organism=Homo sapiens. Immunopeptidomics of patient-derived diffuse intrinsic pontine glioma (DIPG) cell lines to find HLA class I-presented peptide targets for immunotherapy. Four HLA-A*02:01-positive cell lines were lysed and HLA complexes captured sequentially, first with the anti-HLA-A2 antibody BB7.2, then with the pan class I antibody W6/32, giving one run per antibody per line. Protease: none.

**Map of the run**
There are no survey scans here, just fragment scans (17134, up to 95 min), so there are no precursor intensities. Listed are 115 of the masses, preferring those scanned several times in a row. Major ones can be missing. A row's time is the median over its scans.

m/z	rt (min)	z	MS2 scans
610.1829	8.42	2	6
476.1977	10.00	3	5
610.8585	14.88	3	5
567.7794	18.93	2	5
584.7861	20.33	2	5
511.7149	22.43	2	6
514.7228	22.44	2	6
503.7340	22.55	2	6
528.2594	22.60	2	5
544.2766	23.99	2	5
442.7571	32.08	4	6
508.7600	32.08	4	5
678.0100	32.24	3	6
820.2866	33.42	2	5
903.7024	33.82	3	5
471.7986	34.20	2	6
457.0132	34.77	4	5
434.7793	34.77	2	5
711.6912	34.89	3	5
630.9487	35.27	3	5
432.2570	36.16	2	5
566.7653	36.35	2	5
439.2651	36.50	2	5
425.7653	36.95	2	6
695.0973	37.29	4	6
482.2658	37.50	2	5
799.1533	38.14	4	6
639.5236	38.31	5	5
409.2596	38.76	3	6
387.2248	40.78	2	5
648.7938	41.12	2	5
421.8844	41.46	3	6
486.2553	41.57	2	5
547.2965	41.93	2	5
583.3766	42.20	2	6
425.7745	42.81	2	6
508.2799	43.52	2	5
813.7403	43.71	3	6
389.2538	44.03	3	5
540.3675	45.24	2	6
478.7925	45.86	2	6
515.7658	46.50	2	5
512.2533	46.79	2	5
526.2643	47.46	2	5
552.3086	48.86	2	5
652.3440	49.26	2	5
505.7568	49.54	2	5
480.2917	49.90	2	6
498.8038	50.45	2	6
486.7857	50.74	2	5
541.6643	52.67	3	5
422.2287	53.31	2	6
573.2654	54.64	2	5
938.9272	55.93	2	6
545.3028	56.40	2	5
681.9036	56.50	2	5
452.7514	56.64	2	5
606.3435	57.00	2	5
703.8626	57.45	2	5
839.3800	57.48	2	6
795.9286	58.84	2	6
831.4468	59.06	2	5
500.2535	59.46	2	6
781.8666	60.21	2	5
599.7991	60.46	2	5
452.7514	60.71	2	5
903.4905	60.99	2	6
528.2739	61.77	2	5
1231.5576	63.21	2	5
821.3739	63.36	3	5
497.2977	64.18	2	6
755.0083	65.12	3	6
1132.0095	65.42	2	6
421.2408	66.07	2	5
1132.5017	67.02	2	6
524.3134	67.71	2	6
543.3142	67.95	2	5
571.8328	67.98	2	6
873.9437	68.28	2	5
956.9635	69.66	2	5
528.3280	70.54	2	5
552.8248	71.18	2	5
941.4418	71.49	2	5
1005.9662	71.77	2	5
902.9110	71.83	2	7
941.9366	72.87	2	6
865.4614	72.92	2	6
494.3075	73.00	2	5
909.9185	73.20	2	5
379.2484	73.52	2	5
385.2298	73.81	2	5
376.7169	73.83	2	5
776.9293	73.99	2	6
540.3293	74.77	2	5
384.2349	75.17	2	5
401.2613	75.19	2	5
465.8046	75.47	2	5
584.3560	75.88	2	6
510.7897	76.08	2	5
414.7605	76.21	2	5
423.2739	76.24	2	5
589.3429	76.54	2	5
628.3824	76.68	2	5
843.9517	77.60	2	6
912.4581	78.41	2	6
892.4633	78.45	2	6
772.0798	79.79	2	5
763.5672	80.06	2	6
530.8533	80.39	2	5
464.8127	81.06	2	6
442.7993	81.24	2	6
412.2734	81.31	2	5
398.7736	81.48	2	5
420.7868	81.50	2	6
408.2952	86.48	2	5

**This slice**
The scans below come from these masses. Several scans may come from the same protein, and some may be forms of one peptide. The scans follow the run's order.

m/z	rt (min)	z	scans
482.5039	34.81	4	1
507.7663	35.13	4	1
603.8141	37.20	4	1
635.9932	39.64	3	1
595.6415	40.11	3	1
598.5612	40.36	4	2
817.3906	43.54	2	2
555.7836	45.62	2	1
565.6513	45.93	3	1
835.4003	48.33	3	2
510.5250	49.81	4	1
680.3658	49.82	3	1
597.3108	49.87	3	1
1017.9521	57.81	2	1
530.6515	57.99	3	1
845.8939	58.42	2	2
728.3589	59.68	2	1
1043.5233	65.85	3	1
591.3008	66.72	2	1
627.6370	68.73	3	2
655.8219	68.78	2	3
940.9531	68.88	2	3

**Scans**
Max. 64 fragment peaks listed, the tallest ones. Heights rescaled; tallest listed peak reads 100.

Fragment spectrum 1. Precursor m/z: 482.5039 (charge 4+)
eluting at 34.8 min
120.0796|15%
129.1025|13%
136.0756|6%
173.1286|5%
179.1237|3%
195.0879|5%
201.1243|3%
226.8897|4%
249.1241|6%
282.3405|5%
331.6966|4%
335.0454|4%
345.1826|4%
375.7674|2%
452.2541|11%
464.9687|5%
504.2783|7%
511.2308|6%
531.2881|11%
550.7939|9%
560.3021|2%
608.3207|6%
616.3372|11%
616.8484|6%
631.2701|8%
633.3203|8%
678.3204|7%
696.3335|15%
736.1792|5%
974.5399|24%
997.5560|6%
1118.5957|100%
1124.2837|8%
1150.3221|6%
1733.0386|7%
ID: STRTYSLGSALRPSTSRS (probable)
Protein: Vimentin (VIM, P08670)
Ions assigned: 1118.5957 y11; 974.5399 y9; 696.3335 b6; 531.2881 y10++; 452.2541 y8++; 616.3372 y12++; 550.7939 y11-H2O++; 678.3204 b6-H2O; 136.0756 immonium Y; 173.1286 int SL-CO; 345.1826 b3; 201.1243 int SL; 560.3021 b11-H2O++

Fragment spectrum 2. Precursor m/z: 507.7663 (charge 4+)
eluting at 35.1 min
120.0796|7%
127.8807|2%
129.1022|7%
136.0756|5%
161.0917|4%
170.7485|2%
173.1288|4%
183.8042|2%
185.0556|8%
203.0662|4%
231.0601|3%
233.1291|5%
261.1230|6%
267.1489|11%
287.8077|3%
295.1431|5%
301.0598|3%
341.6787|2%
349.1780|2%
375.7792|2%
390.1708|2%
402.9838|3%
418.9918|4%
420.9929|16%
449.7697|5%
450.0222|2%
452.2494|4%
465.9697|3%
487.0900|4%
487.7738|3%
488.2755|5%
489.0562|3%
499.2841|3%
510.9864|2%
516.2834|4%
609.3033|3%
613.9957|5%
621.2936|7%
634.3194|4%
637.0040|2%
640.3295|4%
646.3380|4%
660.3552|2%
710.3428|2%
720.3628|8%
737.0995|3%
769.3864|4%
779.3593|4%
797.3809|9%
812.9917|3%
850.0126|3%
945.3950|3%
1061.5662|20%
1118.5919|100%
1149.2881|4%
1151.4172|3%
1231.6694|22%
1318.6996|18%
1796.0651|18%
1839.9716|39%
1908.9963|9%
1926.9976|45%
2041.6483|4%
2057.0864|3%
Against scan 1, this peptide measures about 101.05 Da heavier. The peaks in common include scan 1's y8++ and y11. Shifted by that mass: that scan's b6 to 797.3809 (b7 here).
ID: TSTRTYSLGSALRPSTSRS (confident)
Protein: Vimentin (VIM, P08670)
Ions assigned: 1118.5919 y11; 1926.9976 y18; 1839.9716 y17; 1231.6694 y12; 1061.5662 y10; 1318.6996 y13; 797.3809 b7; 1908.9963 y18-H2O; 613.9957 y17+++; 136.0756 immonium Y; 634.3194 y6; 452.2494 y8++; 161.0917 a2; 779.3593 b7-H2O; 769.3864 a7; 487.7738 y9++; 710.3428 b6; 349.1780 y3

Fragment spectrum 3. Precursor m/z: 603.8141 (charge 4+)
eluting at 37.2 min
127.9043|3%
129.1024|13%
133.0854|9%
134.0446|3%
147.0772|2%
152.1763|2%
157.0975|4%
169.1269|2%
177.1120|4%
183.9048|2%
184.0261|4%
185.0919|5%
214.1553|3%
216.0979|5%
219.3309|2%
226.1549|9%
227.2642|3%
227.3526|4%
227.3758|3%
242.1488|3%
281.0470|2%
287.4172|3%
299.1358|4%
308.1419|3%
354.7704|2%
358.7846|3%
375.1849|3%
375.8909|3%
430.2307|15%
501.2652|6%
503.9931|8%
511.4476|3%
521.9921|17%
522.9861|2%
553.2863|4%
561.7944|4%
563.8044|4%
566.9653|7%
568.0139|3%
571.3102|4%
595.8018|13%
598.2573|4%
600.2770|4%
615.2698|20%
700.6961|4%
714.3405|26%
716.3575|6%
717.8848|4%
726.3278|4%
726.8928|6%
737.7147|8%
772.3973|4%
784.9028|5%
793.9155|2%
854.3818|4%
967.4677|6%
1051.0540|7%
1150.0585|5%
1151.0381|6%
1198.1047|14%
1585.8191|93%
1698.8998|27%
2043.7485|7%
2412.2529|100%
ID: PSQSTNVLGEAKKLNESQAPKAD (probable)
Protein: Immunoglobulin G-binding protein A (spa, P38507, Staphylococcus aureus), a common contaminant
Ions assigned: 1585.8191 y15; 1698.8998 y16; 714.3405 b7; 615.2698 b6; 430.2307 y4; 226.1549 int PK; 566.9653 y16+++; 501.2652 y5; 716.3575 y7; 216.0979 int SQ; 784.9028 y15-NH3++; 185.0919 b2; 700.6961 y20+++; 772.3973 y22+++; 157.0975 a2; 134.0446 y1

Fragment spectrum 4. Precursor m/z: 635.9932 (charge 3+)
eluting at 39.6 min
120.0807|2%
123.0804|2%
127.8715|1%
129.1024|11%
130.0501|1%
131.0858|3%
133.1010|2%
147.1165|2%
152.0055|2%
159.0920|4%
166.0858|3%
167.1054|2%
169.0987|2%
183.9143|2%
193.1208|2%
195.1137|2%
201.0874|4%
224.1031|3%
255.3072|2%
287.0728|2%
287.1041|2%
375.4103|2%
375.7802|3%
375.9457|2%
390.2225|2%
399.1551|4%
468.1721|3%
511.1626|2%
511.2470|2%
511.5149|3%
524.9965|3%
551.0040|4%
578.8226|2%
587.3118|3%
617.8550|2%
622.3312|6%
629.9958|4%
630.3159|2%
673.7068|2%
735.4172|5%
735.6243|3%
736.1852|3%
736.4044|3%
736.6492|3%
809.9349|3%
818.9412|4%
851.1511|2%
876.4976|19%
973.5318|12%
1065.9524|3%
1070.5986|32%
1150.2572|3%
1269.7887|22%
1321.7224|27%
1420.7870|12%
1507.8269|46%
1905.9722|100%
ID: (pyro)-QSAESVSKGGEKLGRTAAF (probable)
Protein: Mitochondrial import inner membrane translocase subunit TIM44 (TIMM44, O43615)
Ions assigned: 1905.9722 precursor; 1507.8269 y15; 1321.7224 y13; 1420.7870 y14; 622.3312 y6; 735.4172 y7; 818.9412 y16++; 629.9958 precursor-H2O+++; 399.1551 b4; 468.1721 b5-H2O; 166.0858 y1; 809.9349 y16-H2O++; 630.3159 precursor-NH3+++; 617.8550 y12++; 120.0807 immonium F

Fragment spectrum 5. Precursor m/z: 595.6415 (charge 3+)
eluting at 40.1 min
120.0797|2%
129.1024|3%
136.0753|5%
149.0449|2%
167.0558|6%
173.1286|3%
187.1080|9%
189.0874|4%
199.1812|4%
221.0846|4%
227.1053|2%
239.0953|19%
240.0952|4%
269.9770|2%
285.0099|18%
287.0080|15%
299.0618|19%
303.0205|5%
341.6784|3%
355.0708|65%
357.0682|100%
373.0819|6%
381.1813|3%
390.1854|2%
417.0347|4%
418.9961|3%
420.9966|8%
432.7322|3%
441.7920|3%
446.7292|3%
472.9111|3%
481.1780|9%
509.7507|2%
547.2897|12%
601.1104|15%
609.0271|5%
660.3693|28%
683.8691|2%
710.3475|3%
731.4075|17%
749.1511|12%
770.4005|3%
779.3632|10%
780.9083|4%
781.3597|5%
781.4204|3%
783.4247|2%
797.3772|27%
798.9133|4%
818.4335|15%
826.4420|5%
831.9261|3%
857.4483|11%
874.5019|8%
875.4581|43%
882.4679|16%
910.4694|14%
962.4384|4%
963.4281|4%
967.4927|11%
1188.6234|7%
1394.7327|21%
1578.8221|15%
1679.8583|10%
Relative to scan 2, the neutral mass is about 243.13 Da lighter. Recurring here: scan 2's b6 and b7. Moved by the same mass: scan 2's y10 to 818.4335 (y8 here), y11 to 875.4581 (y9 here).
ID: TSTRTYSLGSALRPSTS (confident)
Protein: Vimentin (VIM, P08670)
Ions assigned: 875.4581 y9; 660.3693 y6; 797.3772 b7; 1394.7327 b13; 731.4075 y7; 882.4679 a8; 818.4335 y8; 1578.8221 b15; 910.4694 b8; 547.2897 b5; 967.4927 b9; 857.4483 y9-H2O; 1679.8583 b16; 779.3632 b7-H2O; 136.0753 immonium Y; 798.9133 y15++; 189.0874 b2; 780.9083 b15-H2O++; 831.9261 b16-NH3++; 446.7292 b8-H2O++; 710.3475 b6; 390.1854 b7-H2O++

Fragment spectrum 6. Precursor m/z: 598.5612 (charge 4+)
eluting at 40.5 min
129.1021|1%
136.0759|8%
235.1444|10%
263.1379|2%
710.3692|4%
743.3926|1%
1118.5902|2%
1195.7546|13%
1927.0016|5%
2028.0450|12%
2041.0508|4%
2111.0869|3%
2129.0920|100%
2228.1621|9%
ID: YVTTSTRTYSLGSALRPSTSRS (possible)
Protein: Vimentin (VIM, P08670), if the peptide is right
Ions assigned: 2129.0920 y20; 2028.0450 y19; 235.1444 a2; 2228.1621 y21; 136.0759 immonium Y; 1927.0016 y18; 710.3692 y20+++; 2111.0869 y20-H2O; 263.1379 b2; 1118.5902 y11; 743.3926 y21+++

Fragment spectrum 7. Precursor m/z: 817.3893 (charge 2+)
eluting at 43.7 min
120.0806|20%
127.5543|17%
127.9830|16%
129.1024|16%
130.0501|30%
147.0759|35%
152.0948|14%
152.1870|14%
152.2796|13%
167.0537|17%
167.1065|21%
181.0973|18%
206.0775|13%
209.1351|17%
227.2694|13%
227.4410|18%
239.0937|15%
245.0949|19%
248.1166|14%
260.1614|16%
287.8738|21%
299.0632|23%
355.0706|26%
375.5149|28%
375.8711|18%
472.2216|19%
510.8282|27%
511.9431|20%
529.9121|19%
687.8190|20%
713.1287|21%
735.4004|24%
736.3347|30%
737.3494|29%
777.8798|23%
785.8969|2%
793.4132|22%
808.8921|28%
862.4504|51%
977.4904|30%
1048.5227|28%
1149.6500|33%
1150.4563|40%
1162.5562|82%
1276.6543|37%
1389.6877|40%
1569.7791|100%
ID: M(ox)PNLNADQRNGFIQ (confident)
Protein: Immunoglobulin G-binding protein A (spa, P38507, Staphylococcus aureus), a common contaminant
Ions assigned: 1162.5562 y10; 862.4504 y7; 1389.6877 y12; 147.0759 y1; 977.4904 y8; 130.0501 y1-NH3; 1048.5227 y9; 808.8921 precursor-NH3++; 687.8190 b12++; 120.0806 immonium F; 472.2216 b4; 245.0949 b2; 181.0973 b2-CH4SO; 260.1614 y2

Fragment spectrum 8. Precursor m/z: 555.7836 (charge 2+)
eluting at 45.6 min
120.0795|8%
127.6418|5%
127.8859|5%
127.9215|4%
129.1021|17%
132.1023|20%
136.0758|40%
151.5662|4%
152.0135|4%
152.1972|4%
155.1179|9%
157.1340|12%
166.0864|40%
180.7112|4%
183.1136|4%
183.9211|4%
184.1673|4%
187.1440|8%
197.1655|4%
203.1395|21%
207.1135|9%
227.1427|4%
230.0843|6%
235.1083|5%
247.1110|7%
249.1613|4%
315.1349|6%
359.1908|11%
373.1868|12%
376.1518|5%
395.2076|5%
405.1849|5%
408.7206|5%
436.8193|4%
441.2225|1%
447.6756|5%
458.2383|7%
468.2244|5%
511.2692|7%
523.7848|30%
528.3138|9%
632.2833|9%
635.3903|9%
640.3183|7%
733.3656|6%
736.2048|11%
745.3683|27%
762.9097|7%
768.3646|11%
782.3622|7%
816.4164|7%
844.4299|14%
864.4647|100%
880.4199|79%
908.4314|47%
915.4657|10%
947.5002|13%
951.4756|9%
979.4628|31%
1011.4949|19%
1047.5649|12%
ID: VM(ox)NDRLYAI (confident)
Protein: Kelch-like protein 14 (KLHL14, Q9P2G3)
Ions assigned: 864.4647 y7; 908.4314 b7; 136.0758 immonium Y; 979.4628 b8; 523.7848 precursor-CH4SO++; 745.3683 b6; 203.1395 y2; 132.1023 y1; 1011.4949 y8; 844.4299 b7-CH4SO; 947.5002 y8-CH4SO; 373.1868 b6++; 915.4657 b8-CH4SO; 207.1135 int YA-CO; 951.4756 a8; 632.2833 b5; 635.3903 y5; 247.1110 b2; 235.1083 int YA; 183.1136 b2-CH4SO

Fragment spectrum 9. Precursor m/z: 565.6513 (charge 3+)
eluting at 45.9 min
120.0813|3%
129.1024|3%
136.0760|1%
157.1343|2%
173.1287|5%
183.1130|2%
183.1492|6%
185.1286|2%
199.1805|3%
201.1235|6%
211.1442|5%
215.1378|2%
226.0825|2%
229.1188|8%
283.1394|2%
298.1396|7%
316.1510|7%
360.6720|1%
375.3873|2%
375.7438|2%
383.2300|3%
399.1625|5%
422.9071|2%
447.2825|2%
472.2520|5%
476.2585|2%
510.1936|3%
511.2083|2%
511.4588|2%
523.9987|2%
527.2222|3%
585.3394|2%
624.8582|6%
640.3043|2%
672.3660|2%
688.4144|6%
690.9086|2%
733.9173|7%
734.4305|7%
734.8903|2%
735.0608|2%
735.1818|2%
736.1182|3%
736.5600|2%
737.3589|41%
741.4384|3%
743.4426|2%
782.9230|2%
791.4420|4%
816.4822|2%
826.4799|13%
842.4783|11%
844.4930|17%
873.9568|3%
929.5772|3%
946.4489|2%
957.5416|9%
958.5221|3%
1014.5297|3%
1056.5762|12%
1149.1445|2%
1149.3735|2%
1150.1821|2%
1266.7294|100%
ID: LDSLPLVDTHSKRTL (confident)
Protein: Vimentin (VIM, P08670)
Ions assigned: 1266.7294 y11; 1056.5762 y9; 842.4783 y7; 229.1188 b2; 316.1510 b3; 298.1396 b3-H2O; 733.9173 y13++; 183.1492 int LP-CO; 201.1235 a2; 624.8582 y11-H2O++; 211.1442 int LP; 791.4420 y14++; 741.4384 y6; 585.3394 y10++; 215.1378 y2-H2O; 782.9230 y14-NH3++

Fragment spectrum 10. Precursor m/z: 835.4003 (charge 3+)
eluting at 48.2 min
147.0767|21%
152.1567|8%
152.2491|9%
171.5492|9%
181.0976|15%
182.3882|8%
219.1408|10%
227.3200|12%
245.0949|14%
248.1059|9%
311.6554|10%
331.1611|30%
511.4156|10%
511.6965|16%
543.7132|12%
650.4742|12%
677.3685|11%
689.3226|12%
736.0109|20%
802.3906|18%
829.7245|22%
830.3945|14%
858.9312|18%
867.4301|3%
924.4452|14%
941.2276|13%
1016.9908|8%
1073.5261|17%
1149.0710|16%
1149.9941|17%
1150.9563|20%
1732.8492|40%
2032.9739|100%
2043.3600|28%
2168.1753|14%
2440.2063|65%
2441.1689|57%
Against scan 7, the neutral mass is about 870.42 Da heavier. Shared peaks include scan 7's b2 and y1. Moved by the same mass: that scan's y7 to 1732.8492 (y15 here), y10 to 2032.9739 (y18 here).
ID: M(ox)PNLNADQRNGFIQSLKDDPSQ (probable)
Protein: Immunoglobulin G-binding protein A (spa, P38507, Staphylococcus aureus), a common contaminant
Ions assigned: 2032.9739 y18; 1732.8492 y15; 331.1611 y3; 829.7245 precursor-NH3+++; 147.0767 y1; 802.3906 y7; 1073.5261 y19++; 181.0976 b2-CH4SO; 924.4452 y16++; 245.0949 b2; 689.3226 y6; 1016.9908 y18++

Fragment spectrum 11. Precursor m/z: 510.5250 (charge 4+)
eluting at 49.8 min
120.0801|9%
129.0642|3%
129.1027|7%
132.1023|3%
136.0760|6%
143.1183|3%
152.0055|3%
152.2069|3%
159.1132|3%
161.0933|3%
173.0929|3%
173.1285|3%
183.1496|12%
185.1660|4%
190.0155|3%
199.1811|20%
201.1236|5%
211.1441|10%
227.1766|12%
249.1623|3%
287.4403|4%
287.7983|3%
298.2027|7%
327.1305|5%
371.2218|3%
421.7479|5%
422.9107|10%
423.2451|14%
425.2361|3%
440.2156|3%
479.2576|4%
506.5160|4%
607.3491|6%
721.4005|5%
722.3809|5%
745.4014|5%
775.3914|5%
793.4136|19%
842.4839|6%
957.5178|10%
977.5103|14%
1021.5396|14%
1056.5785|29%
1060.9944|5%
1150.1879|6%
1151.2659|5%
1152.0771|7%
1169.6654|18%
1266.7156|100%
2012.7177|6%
Relative to scan 9, this peptide measures about 344.14 Da heavier. Shared peaks include that scan's y7, y9 and y11.
ID: ETNLDSLPLVDTHSKRTL (probable)
Protein: Vimentin (VIM, P08670)
Ions assigned: 1266.7156 y11; 1056.5785 y9; 1169.6654 y10; 423.2451 y11+++ isotope; 183.1496 int LP-CO; 211.1441 int LP; 957.5178 y8; 422.9107 y11+++; 842.4839 y7; 327.1305 b3-H2O; 421.7479 y7++; 201.1236 int SL; 479.2576 y8++; 425.2361 int PLVD; 440.2156 b4-H2O; 173.1285 int SL-CO; 371.2218 y6++; 132.1023 y1

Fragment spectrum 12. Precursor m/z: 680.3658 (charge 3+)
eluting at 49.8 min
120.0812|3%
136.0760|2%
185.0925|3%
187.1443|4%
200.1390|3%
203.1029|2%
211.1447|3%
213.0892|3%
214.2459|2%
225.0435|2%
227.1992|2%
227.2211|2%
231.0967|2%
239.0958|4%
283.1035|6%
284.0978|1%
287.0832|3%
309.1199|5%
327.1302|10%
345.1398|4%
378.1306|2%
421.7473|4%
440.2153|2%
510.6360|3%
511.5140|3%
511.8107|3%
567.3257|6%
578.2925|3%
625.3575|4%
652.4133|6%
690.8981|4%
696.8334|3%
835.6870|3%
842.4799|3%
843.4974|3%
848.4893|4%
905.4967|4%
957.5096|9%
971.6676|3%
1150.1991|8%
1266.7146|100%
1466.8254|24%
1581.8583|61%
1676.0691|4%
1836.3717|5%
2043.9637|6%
Same neutral mass as scan 11, in a different charge state and at about the same time. The peaks in common include that scan's y7, y7++, y8 and y11.
ID: ETNLDSLPLVDTHSKRTL (probable)
Protein: Vimentin (VIM, P08670)
Ions assigned: 1266.7146 y11; 1581.8583 y14; 1466.8254 y13; 327.1302 b3-H2O; 957.5096 y8; 345.1398 b3; 421.7473 y7++; 213.0892 b2-H2O; 842.4799 y7; 211.1447 int LP; 440.2153 b4-H2O; 231.0967 b2; 203.1029 a2

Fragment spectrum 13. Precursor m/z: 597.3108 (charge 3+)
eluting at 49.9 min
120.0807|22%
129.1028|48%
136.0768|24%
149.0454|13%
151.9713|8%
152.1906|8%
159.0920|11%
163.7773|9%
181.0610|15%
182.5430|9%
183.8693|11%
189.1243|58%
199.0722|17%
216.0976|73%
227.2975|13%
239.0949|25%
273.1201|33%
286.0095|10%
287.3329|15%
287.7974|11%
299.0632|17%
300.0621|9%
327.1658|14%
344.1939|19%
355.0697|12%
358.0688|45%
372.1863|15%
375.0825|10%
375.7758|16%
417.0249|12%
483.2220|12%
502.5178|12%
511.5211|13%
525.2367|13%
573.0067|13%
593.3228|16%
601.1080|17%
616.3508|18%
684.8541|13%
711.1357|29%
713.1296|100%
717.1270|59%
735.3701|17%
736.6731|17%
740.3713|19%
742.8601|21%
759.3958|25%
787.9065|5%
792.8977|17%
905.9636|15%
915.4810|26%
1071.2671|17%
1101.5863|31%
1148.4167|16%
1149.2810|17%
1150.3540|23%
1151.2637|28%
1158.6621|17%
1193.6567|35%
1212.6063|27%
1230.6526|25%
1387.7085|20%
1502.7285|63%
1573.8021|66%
ID: SQGVESVKKEIDDSVLG (probable)
Protein: Mitochondrial import inner membrane translocase subunit TIM44 (TIMM44, O43615)
Ions assigned: 216.0976 b2; 1502.7285 b14; 189.1243 y2; 273.1201 b3; 759.3958 y14++; 742.8601 b14-H2O++; 344.1939 a4; 199.0722 b2-NH3; 792.8977 b15-NH3++; 593.3228 b11++; 372.1863 b4; 483.2220 b5-H2O; 787.9065 y15++

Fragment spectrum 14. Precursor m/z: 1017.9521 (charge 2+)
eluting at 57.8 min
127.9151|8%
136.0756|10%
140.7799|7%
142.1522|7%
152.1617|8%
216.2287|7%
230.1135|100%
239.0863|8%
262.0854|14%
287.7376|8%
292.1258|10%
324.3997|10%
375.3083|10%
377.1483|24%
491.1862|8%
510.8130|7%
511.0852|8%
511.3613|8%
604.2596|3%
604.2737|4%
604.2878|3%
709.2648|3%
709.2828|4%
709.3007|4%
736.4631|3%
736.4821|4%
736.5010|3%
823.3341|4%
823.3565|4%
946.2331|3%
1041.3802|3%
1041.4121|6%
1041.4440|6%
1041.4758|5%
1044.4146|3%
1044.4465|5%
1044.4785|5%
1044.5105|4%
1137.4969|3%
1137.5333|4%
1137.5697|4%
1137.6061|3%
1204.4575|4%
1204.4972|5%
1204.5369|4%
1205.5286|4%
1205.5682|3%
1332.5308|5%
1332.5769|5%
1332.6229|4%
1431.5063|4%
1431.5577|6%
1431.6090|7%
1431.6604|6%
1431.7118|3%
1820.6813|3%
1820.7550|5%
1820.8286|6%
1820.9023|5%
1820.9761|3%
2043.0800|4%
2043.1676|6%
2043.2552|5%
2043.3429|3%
ID: HDEAQQNAFYQVLNM(ox)PN (confident)
Protein: Immunoglobulin G-binding protein A (spa, P38507, Staphylococcus aureus), a common contaminant
Ions assigned: 230.1135 y2; 377.1483 y3; 136.0756 immonium Y; 491.1862 y4; 1431.6090 b12; 1041.4440 b9; 1332.5769 b11; 1204.4972 b10; 709.2828 b6; 604.2737 y5; 823.3341 b7

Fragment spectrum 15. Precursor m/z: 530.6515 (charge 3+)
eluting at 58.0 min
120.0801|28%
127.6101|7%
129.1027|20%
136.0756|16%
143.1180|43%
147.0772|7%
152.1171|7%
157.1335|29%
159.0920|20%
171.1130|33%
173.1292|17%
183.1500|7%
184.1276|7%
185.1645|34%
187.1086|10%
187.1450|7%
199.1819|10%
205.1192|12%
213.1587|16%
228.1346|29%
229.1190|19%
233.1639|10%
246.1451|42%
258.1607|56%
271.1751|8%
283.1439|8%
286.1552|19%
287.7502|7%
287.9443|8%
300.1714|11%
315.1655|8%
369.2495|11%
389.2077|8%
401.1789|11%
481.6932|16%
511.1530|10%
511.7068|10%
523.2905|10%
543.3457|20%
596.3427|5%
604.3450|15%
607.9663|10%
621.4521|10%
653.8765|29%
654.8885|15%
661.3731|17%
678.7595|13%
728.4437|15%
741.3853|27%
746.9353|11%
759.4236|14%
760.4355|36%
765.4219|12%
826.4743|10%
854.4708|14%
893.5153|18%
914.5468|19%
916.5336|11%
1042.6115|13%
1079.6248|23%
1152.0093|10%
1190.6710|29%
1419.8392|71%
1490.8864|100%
ID: VAIVQSVKNKPLFF (confident)
Protein: Annexin A6 (ANXA6, P08133)
Ions assigned: 1490.8864 y13; 1419.8392 y12; 143.1180 a2; 171.1130 b2; 1190.6710 y10-NH3; 653.8765 y11++; 120.0801 immonium F; 1079.6248 y9; 893.5153 y7; 604.3450 y10++; 765.4219 y6; 523.2905 y4; 315.1655 int VQS

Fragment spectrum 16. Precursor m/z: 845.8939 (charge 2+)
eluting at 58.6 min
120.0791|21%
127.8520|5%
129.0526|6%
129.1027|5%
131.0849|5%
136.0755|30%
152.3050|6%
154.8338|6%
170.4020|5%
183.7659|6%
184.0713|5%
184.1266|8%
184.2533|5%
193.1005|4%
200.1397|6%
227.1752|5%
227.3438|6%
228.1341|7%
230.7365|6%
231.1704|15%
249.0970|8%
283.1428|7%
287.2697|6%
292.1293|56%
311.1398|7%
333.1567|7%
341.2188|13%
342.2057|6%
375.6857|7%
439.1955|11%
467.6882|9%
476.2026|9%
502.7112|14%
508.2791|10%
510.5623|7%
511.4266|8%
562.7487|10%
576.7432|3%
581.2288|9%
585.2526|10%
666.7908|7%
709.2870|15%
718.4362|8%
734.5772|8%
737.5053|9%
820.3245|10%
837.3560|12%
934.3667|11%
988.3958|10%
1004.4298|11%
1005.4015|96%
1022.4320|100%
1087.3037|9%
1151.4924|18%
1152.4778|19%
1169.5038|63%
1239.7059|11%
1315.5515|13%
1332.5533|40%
ID: QHDEAQQNAFYQVL (confident)
Protein: Immunoglobulin G-binding protein A (spa, P38507, Staphylococcus aureus), a common contaminant
Ions assigned: 1022.4320 b9; 1005.4015 b9-NH3; 1169.5038 b10; 292.1293 int YQ; 1332.5533 b11; 136.0755 immonium Y; 120.0791 immonium F; 1152.4778 b10-NH3; 1151.4924 b10-H2O; 709.2870 b6; 231.1704 y2; 502.7112 b9-H2O++; 1315.5515 b11-NH3; 341.2188 y3-H2O; 837.3560 b7; 934.3667 b8-NH3; 1004.4298 b9-H2O; 439.1955 int FYQ; 585.2526 b10++; 820.3245 b7-NH3; 467.6882 b8-NH3++; 581.2288 b5; 476.2026 b8++; 249.0970 b2-NH3; 666.7908 b11++; 283.1428 int FY-CO; 333.1567 int NAF; 311.1398 int FY; 228.1341 int QV; 200.1397 int QV-CO; 342.2057 y3-NH3; 576.7432 b10-NH3++

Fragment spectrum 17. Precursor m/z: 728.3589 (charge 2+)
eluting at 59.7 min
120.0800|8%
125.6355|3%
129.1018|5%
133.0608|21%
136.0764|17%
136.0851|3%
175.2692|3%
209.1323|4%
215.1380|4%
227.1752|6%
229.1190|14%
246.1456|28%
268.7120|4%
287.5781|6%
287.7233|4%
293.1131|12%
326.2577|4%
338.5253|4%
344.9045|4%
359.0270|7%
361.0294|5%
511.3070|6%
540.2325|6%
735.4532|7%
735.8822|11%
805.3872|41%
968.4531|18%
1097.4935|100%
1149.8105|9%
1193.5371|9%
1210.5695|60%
ID: KDQQSAFYEILN (probable)
Protein: Immunoglobulin G-binding protein A (spa, P38507, Staphylococcus aureus), a common contaminant
Ions assigned: 1097.4935 b9; 1210.5695 b10; 805.3872 b7; 246.1456 y2; 133.0608 y1; 968.4531 b8; 136.0764 immonium Y; 229.1190 y2-NH3; 293.1131 int YE; 1193.5371 b10-NH3; 120.0800 immonium F; 227.1752 int IL

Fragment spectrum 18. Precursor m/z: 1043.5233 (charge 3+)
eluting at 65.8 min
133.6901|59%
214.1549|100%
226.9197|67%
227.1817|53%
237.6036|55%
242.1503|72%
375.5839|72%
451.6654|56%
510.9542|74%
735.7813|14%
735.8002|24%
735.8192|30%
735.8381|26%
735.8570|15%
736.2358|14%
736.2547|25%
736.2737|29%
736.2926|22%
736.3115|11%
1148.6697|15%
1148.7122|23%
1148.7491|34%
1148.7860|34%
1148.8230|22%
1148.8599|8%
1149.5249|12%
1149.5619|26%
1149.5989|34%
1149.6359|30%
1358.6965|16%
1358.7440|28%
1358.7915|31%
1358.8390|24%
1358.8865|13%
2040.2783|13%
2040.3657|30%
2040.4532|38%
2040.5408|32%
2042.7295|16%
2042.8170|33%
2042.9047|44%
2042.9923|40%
ID: no confident match

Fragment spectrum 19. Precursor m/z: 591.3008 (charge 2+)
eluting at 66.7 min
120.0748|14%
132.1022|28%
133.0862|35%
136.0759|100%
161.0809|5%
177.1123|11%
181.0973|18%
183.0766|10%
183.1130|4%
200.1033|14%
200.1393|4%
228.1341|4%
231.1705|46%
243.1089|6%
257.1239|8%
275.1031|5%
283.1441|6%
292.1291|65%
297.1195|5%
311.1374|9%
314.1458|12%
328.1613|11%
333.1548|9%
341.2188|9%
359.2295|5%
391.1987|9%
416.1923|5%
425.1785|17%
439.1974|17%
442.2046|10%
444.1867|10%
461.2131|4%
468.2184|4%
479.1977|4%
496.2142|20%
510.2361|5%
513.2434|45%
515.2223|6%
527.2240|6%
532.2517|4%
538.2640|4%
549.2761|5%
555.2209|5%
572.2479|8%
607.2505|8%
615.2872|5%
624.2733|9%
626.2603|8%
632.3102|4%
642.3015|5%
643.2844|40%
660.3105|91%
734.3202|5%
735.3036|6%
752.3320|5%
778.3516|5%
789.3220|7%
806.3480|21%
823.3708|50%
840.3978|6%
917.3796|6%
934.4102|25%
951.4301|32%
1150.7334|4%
Compared with scan 16, the neutral mass is about 509.19 Da lighter. Recurring here: scan 16's y2. Shifted by that mass: scan 16's b6 to 200.1033 (b2 here), b7 to 328.1613 (b3 here), b9 to 513.2434 (b5 here), b10 to 660.3105 (b6 here), b11 to 823.3708 (b7 here).
ID: AQQNAFYQVL (confident)
Protein: Immunoglobulin G-binding protein A (spa, P38507, Staphylococcus aureus), a common contaminant
Ions assigned: 136.0759 immonium Y; 660.3105 b6; 292.1291 int YQ; 823.3708 b7; 231.1705 y2; 513.2434 b5; 643.2844 b6-NH3; 951.4301 b8; 132.1022 y1; 934.4102 b8-NH3; 806.3480 b7-NH3; 496.2142 b5-NH3; 425.1785 b4-NH3; 439.1974 int FYQ; 200.1033 b2; 314.1458 int QNA; 328.1613 b3; 442.2046 b4; 183.0766 b2-NH3; 341.2188 y3-H2O; 311.1374 b3-NH3; 391.1987 int YQV; 333.1548 int NAF; 257.1239 int QQ; 243.1089 int QN; 359.2295 y3; 642.3015 b6-H2O; 510.2361 int AFYQ; 200.1393 int QV-CO; 228.1341 int QV; 538.2640 int FYQV; 461.2131 int QNAF

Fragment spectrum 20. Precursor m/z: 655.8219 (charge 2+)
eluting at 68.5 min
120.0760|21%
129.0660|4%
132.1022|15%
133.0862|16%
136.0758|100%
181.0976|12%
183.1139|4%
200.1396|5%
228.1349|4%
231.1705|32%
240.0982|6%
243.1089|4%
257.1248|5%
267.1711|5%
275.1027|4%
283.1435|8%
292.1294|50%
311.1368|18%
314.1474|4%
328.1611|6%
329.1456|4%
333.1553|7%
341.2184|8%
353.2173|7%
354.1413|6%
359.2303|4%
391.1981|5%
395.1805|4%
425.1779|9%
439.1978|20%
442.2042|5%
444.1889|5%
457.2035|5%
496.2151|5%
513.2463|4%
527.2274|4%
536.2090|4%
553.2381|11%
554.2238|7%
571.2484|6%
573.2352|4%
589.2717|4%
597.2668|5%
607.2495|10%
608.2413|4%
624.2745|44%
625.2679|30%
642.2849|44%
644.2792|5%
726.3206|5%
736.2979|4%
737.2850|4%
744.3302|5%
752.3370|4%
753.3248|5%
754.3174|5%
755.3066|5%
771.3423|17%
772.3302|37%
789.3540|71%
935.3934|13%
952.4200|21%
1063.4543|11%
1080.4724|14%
Relative to scan 19, this peptide measures about 129.04 Da heavier. Shared peaks include that scan's y1, y2 and y3. Moved by the same mass: that scan's b2 to 329.1456 (b3 here), b3 to 457.2035 (b4 here), b4 to 571.2484 (b5 here), b5 to 642.2849 (b6 here), b6 to 789.3540 (b7 here).
ID: EAQQNAFYQVL (confident)
Protein: Immunoglobulin G-binding protein A (spa, P38507, Staphylococcus aureus), a common contaminant
Ions assigned: 136.0758 immonium Y; 789.3540 b7; 292.1294 int YQ; 624.2745 b6-H2O; 642.2849 b6; 772.3302 b7-NH3; 231.1705 y2; 952.4200 b8; 439.1978 b4-H2O; 311.1368 b3-H2O; 771.3423 b7-H2O; 132.1022 y1; 1080.4724 b9; 935.3934 b8-NH3; 1063.4543 b9-NH3; 553.2381 b5-H2O; 341.2184 y3-H2O; 554.2238 b5-NH3; 333.1553 int NAF; 328.1611 int AQQ; 571.2484 b5; 457.2035 b4; 391.1981 int YQV; 200.1396 int QV-CO; 257.1248 int QQ; 442.2042 int AQQN; 329.1456 b3; 228.1349 int QV; 314.1474 int QNA; 359.2303 y3; 243.1089 int QN

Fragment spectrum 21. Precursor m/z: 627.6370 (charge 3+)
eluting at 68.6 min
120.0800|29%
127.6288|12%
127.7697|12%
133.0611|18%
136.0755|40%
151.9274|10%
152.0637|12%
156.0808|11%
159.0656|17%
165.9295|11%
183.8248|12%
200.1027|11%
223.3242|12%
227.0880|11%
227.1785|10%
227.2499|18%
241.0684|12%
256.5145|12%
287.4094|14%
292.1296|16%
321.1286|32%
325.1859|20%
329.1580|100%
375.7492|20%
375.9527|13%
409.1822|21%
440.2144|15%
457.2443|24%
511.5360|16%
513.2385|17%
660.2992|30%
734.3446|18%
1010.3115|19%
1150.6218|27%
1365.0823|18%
Relative to scan 19, the neutral mass is about 699.30 Da heavier. Shared peaks include scan 19's b2, b5 and b6.
ID: AQQNAFYQVLNM(ox)PNLN (probable)
Protein: Immunoglobulin G-binding protein A (spa, P38507, Staphylococcus aureus), a common contaminant
Ions assigned: 136.0755 immonium Y; 660.2992 b6; 120.0800 immonium F; 457.2443 y4; 325.1859 int PNL; 133.0611 y1; 513.2385 b5; 440.2144 y4-NH3; 200.1027 b2

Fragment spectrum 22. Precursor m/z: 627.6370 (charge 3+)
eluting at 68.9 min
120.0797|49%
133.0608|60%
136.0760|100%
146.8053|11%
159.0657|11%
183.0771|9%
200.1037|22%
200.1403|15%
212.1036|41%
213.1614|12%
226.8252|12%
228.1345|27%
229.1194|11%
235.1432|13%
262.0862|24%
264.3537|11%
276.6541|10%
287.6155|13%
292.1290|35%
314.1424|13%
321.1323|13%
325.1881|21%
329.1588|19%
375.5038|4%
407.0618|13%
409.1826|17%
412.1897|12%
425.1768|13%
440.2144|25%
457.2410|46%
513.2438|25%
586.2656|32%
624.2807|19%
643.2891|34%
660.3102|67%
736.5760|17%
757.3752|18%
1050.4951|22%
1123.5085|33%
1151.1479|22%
Same precursor as scan 21 and at about the same time. Shared peaks include scan 21's b2, b5, b6, y1 and y4.
ID: AQQNAFYQVLNM(ox)PNLN (probable)
Protein: Immunoglobulin G-binding protein A (spa, P38507, Staphylococcus aureus), a common contaminant
Ions assigned: 136.0760 immonium Y; 660.3102 b6; 133.0608 y1; 120.0797 immonium F; 457.2410 y4; 212.1036 int PN; 292.1290 int YQ; 643.2891 b6-NH3; 228.1345 y2-H2O; 513.2438 b5; 440.2144 y4-NH3; 262.0862 int NM(ox); 1050.4951 b9; 200.1037 b2; 325.1881 int PNL; 425.1768 b4-NH3; 213.1614 int VL; 229.1194 y2-NH3; 183.0771 b2-NH3

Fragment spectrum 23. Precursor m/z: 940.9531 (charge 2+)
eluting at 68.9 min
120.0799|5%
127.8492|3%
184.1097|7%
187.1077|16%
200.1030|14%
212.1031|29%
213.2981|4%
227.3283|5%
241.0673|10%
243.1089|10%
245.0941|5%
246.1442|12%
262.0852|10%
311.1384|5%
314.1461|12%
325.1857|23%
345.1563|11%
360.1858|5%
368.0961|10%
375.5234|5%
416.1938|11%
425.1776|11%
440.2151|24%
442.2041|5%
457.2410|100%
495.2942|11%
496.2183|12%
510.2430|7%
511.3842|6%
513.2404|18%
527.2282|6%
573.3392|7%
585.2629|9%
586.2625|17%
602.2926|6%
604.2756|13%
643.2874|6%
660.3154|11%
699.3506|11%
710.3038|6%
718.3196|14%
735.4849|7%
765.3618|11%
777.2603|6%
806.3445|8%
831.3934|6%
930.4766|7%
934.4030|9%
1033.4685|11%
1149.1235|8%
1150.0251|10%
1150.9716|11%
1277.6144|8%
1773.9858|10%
The same neutral mass as scan 21, at another charge and at about the same time. Recurring here: that scan's b2, b5 and y4.
ID: AQQNAFYQVLNM(ox)PNLN (confident)
Protein: Immunoglobulin G-binding protein A (spa, P38507, Staphylococcus aureus), a common contaminant
Ions assigned: 457.2410 y4; 212.1031 int PN; 440.2151 y4-NH3; 325.1857 int PNL; 513.2404 b5; 200.1030 b2; 718.3196 y6; 604.2756 y5; 314.1461 int QNA; 496.2183 b5-NH3; 246.1442 y2; 425.1776 b4-NH3; 660.3154 b6; 1033.4685 b9-NH3; 243.1089 int QN; 262.0852 int NM(ox); 934.4030 b8-NH3; 1277.6144 b11; 806.3445 b7-NH3; 184.1097 int PN-CO; 930.4766 y8; 831.3934 y7; 643.2874 b6-NH3; 442.2041 b4; 120.0799 immonium F; 311.1384 b3-NH3; 245.0941 int M(ox)P; 360.1858 y3

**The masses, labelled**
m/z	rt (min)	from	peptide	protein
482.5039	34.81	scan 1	STRTYSLGSALRPSTSRS	VIM
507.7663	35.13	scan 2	TSTRTYSLGSALRPSTSRS	VIM
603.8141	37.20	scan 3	PSQSTNVLGEAKKLNESQAPKAD	spa of Staphylococcus aureus, a contaminant
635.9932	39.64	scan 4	(pyro)-QSAESVSKGGEKLGRTAAF	TIMM44
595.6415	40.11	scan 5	TSTRTYSLGSALRPSTS	VIM
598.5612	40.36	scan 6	YVTTSTRTYSLGSALRPSTSRS (uncertain)	VIM, if the peptide is right
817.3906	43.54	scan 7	M(ox)PNLNADQRNGFIQ	spa of Staphylococcus aureus, a contaminant
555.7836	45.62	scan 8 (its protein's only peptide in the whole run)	VM(ox)NDRLYAI	KLHL14 (rests on one peptide)
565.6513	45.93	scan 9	LDSLPLVDTHSKRTL	VIM
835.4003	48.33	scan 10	M(ox)PNLNADQRNGFIQSLKDDPSQ	spa of Staphylococcus aureus, a contaminant
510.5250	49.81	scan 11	ETNLDSLPLVDTHSKRTL	VIM
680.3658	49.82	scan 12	ETNLDSLPLVDTHSKRTL	VIM
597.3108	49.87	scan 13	SQGVESVKKEIDDSVLG	TIMM44
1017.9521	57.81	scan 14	HDEAQQNAFYQVLNM(ox)PN	spa of Staphylococcus aureus, a contaminant
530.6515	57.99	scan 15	VAIVQSVKNKPLFF	ANXA6
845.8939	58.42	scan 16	QHDEAQQNAFYQVL	spa of Staphylococcus aureus, a contaminant
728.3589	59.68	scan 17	KDQQSAFYEILN	spa of Staphylococcus aureus, a contaminant
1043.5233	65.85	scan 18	unknown	-
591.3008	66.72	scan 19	AQQNAFYQVL	spa of Staphylococcus aureus, a contaminant
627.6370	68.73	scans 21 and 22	AQQNAFYQVLNM(ox)PNLN	spa of Staphylococcus aureus, a contaminant
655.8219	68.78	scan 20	EAQQNAFYQVL	spa of Staphylococcus aureus, a contaminant
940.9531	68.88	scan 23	AQQNAFYQVLNM(ox)PNLN	spa of Staphylococcus aureus, a contaminant

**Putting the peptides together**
- Scans 1, 2, 5, 9, 11 and 12: 5 peptides of Vimentin (VIM, P08670). These scans cover residues 33-51 and 425-442 of its 466 residues. Scan 6 may belong here too.
- Scans 3, 7, 10, 14, 16, 17, 19, 20, 21, 22 and 23: 9 peptides of Immunoglobulin G-binding protein A (spa, P38507, Staphylococcus aureus), a common contaminant. These scans cover residues 38-74, 102-113 and 133-155 of its 508 residues.
- Scans 4 and 13: 2 peptides of Mitochondrial import inner membrane translocase subunit TIM44 (TIMM44, O43615). These scans cover residues 158-176 and 180-196 of its 452 residues.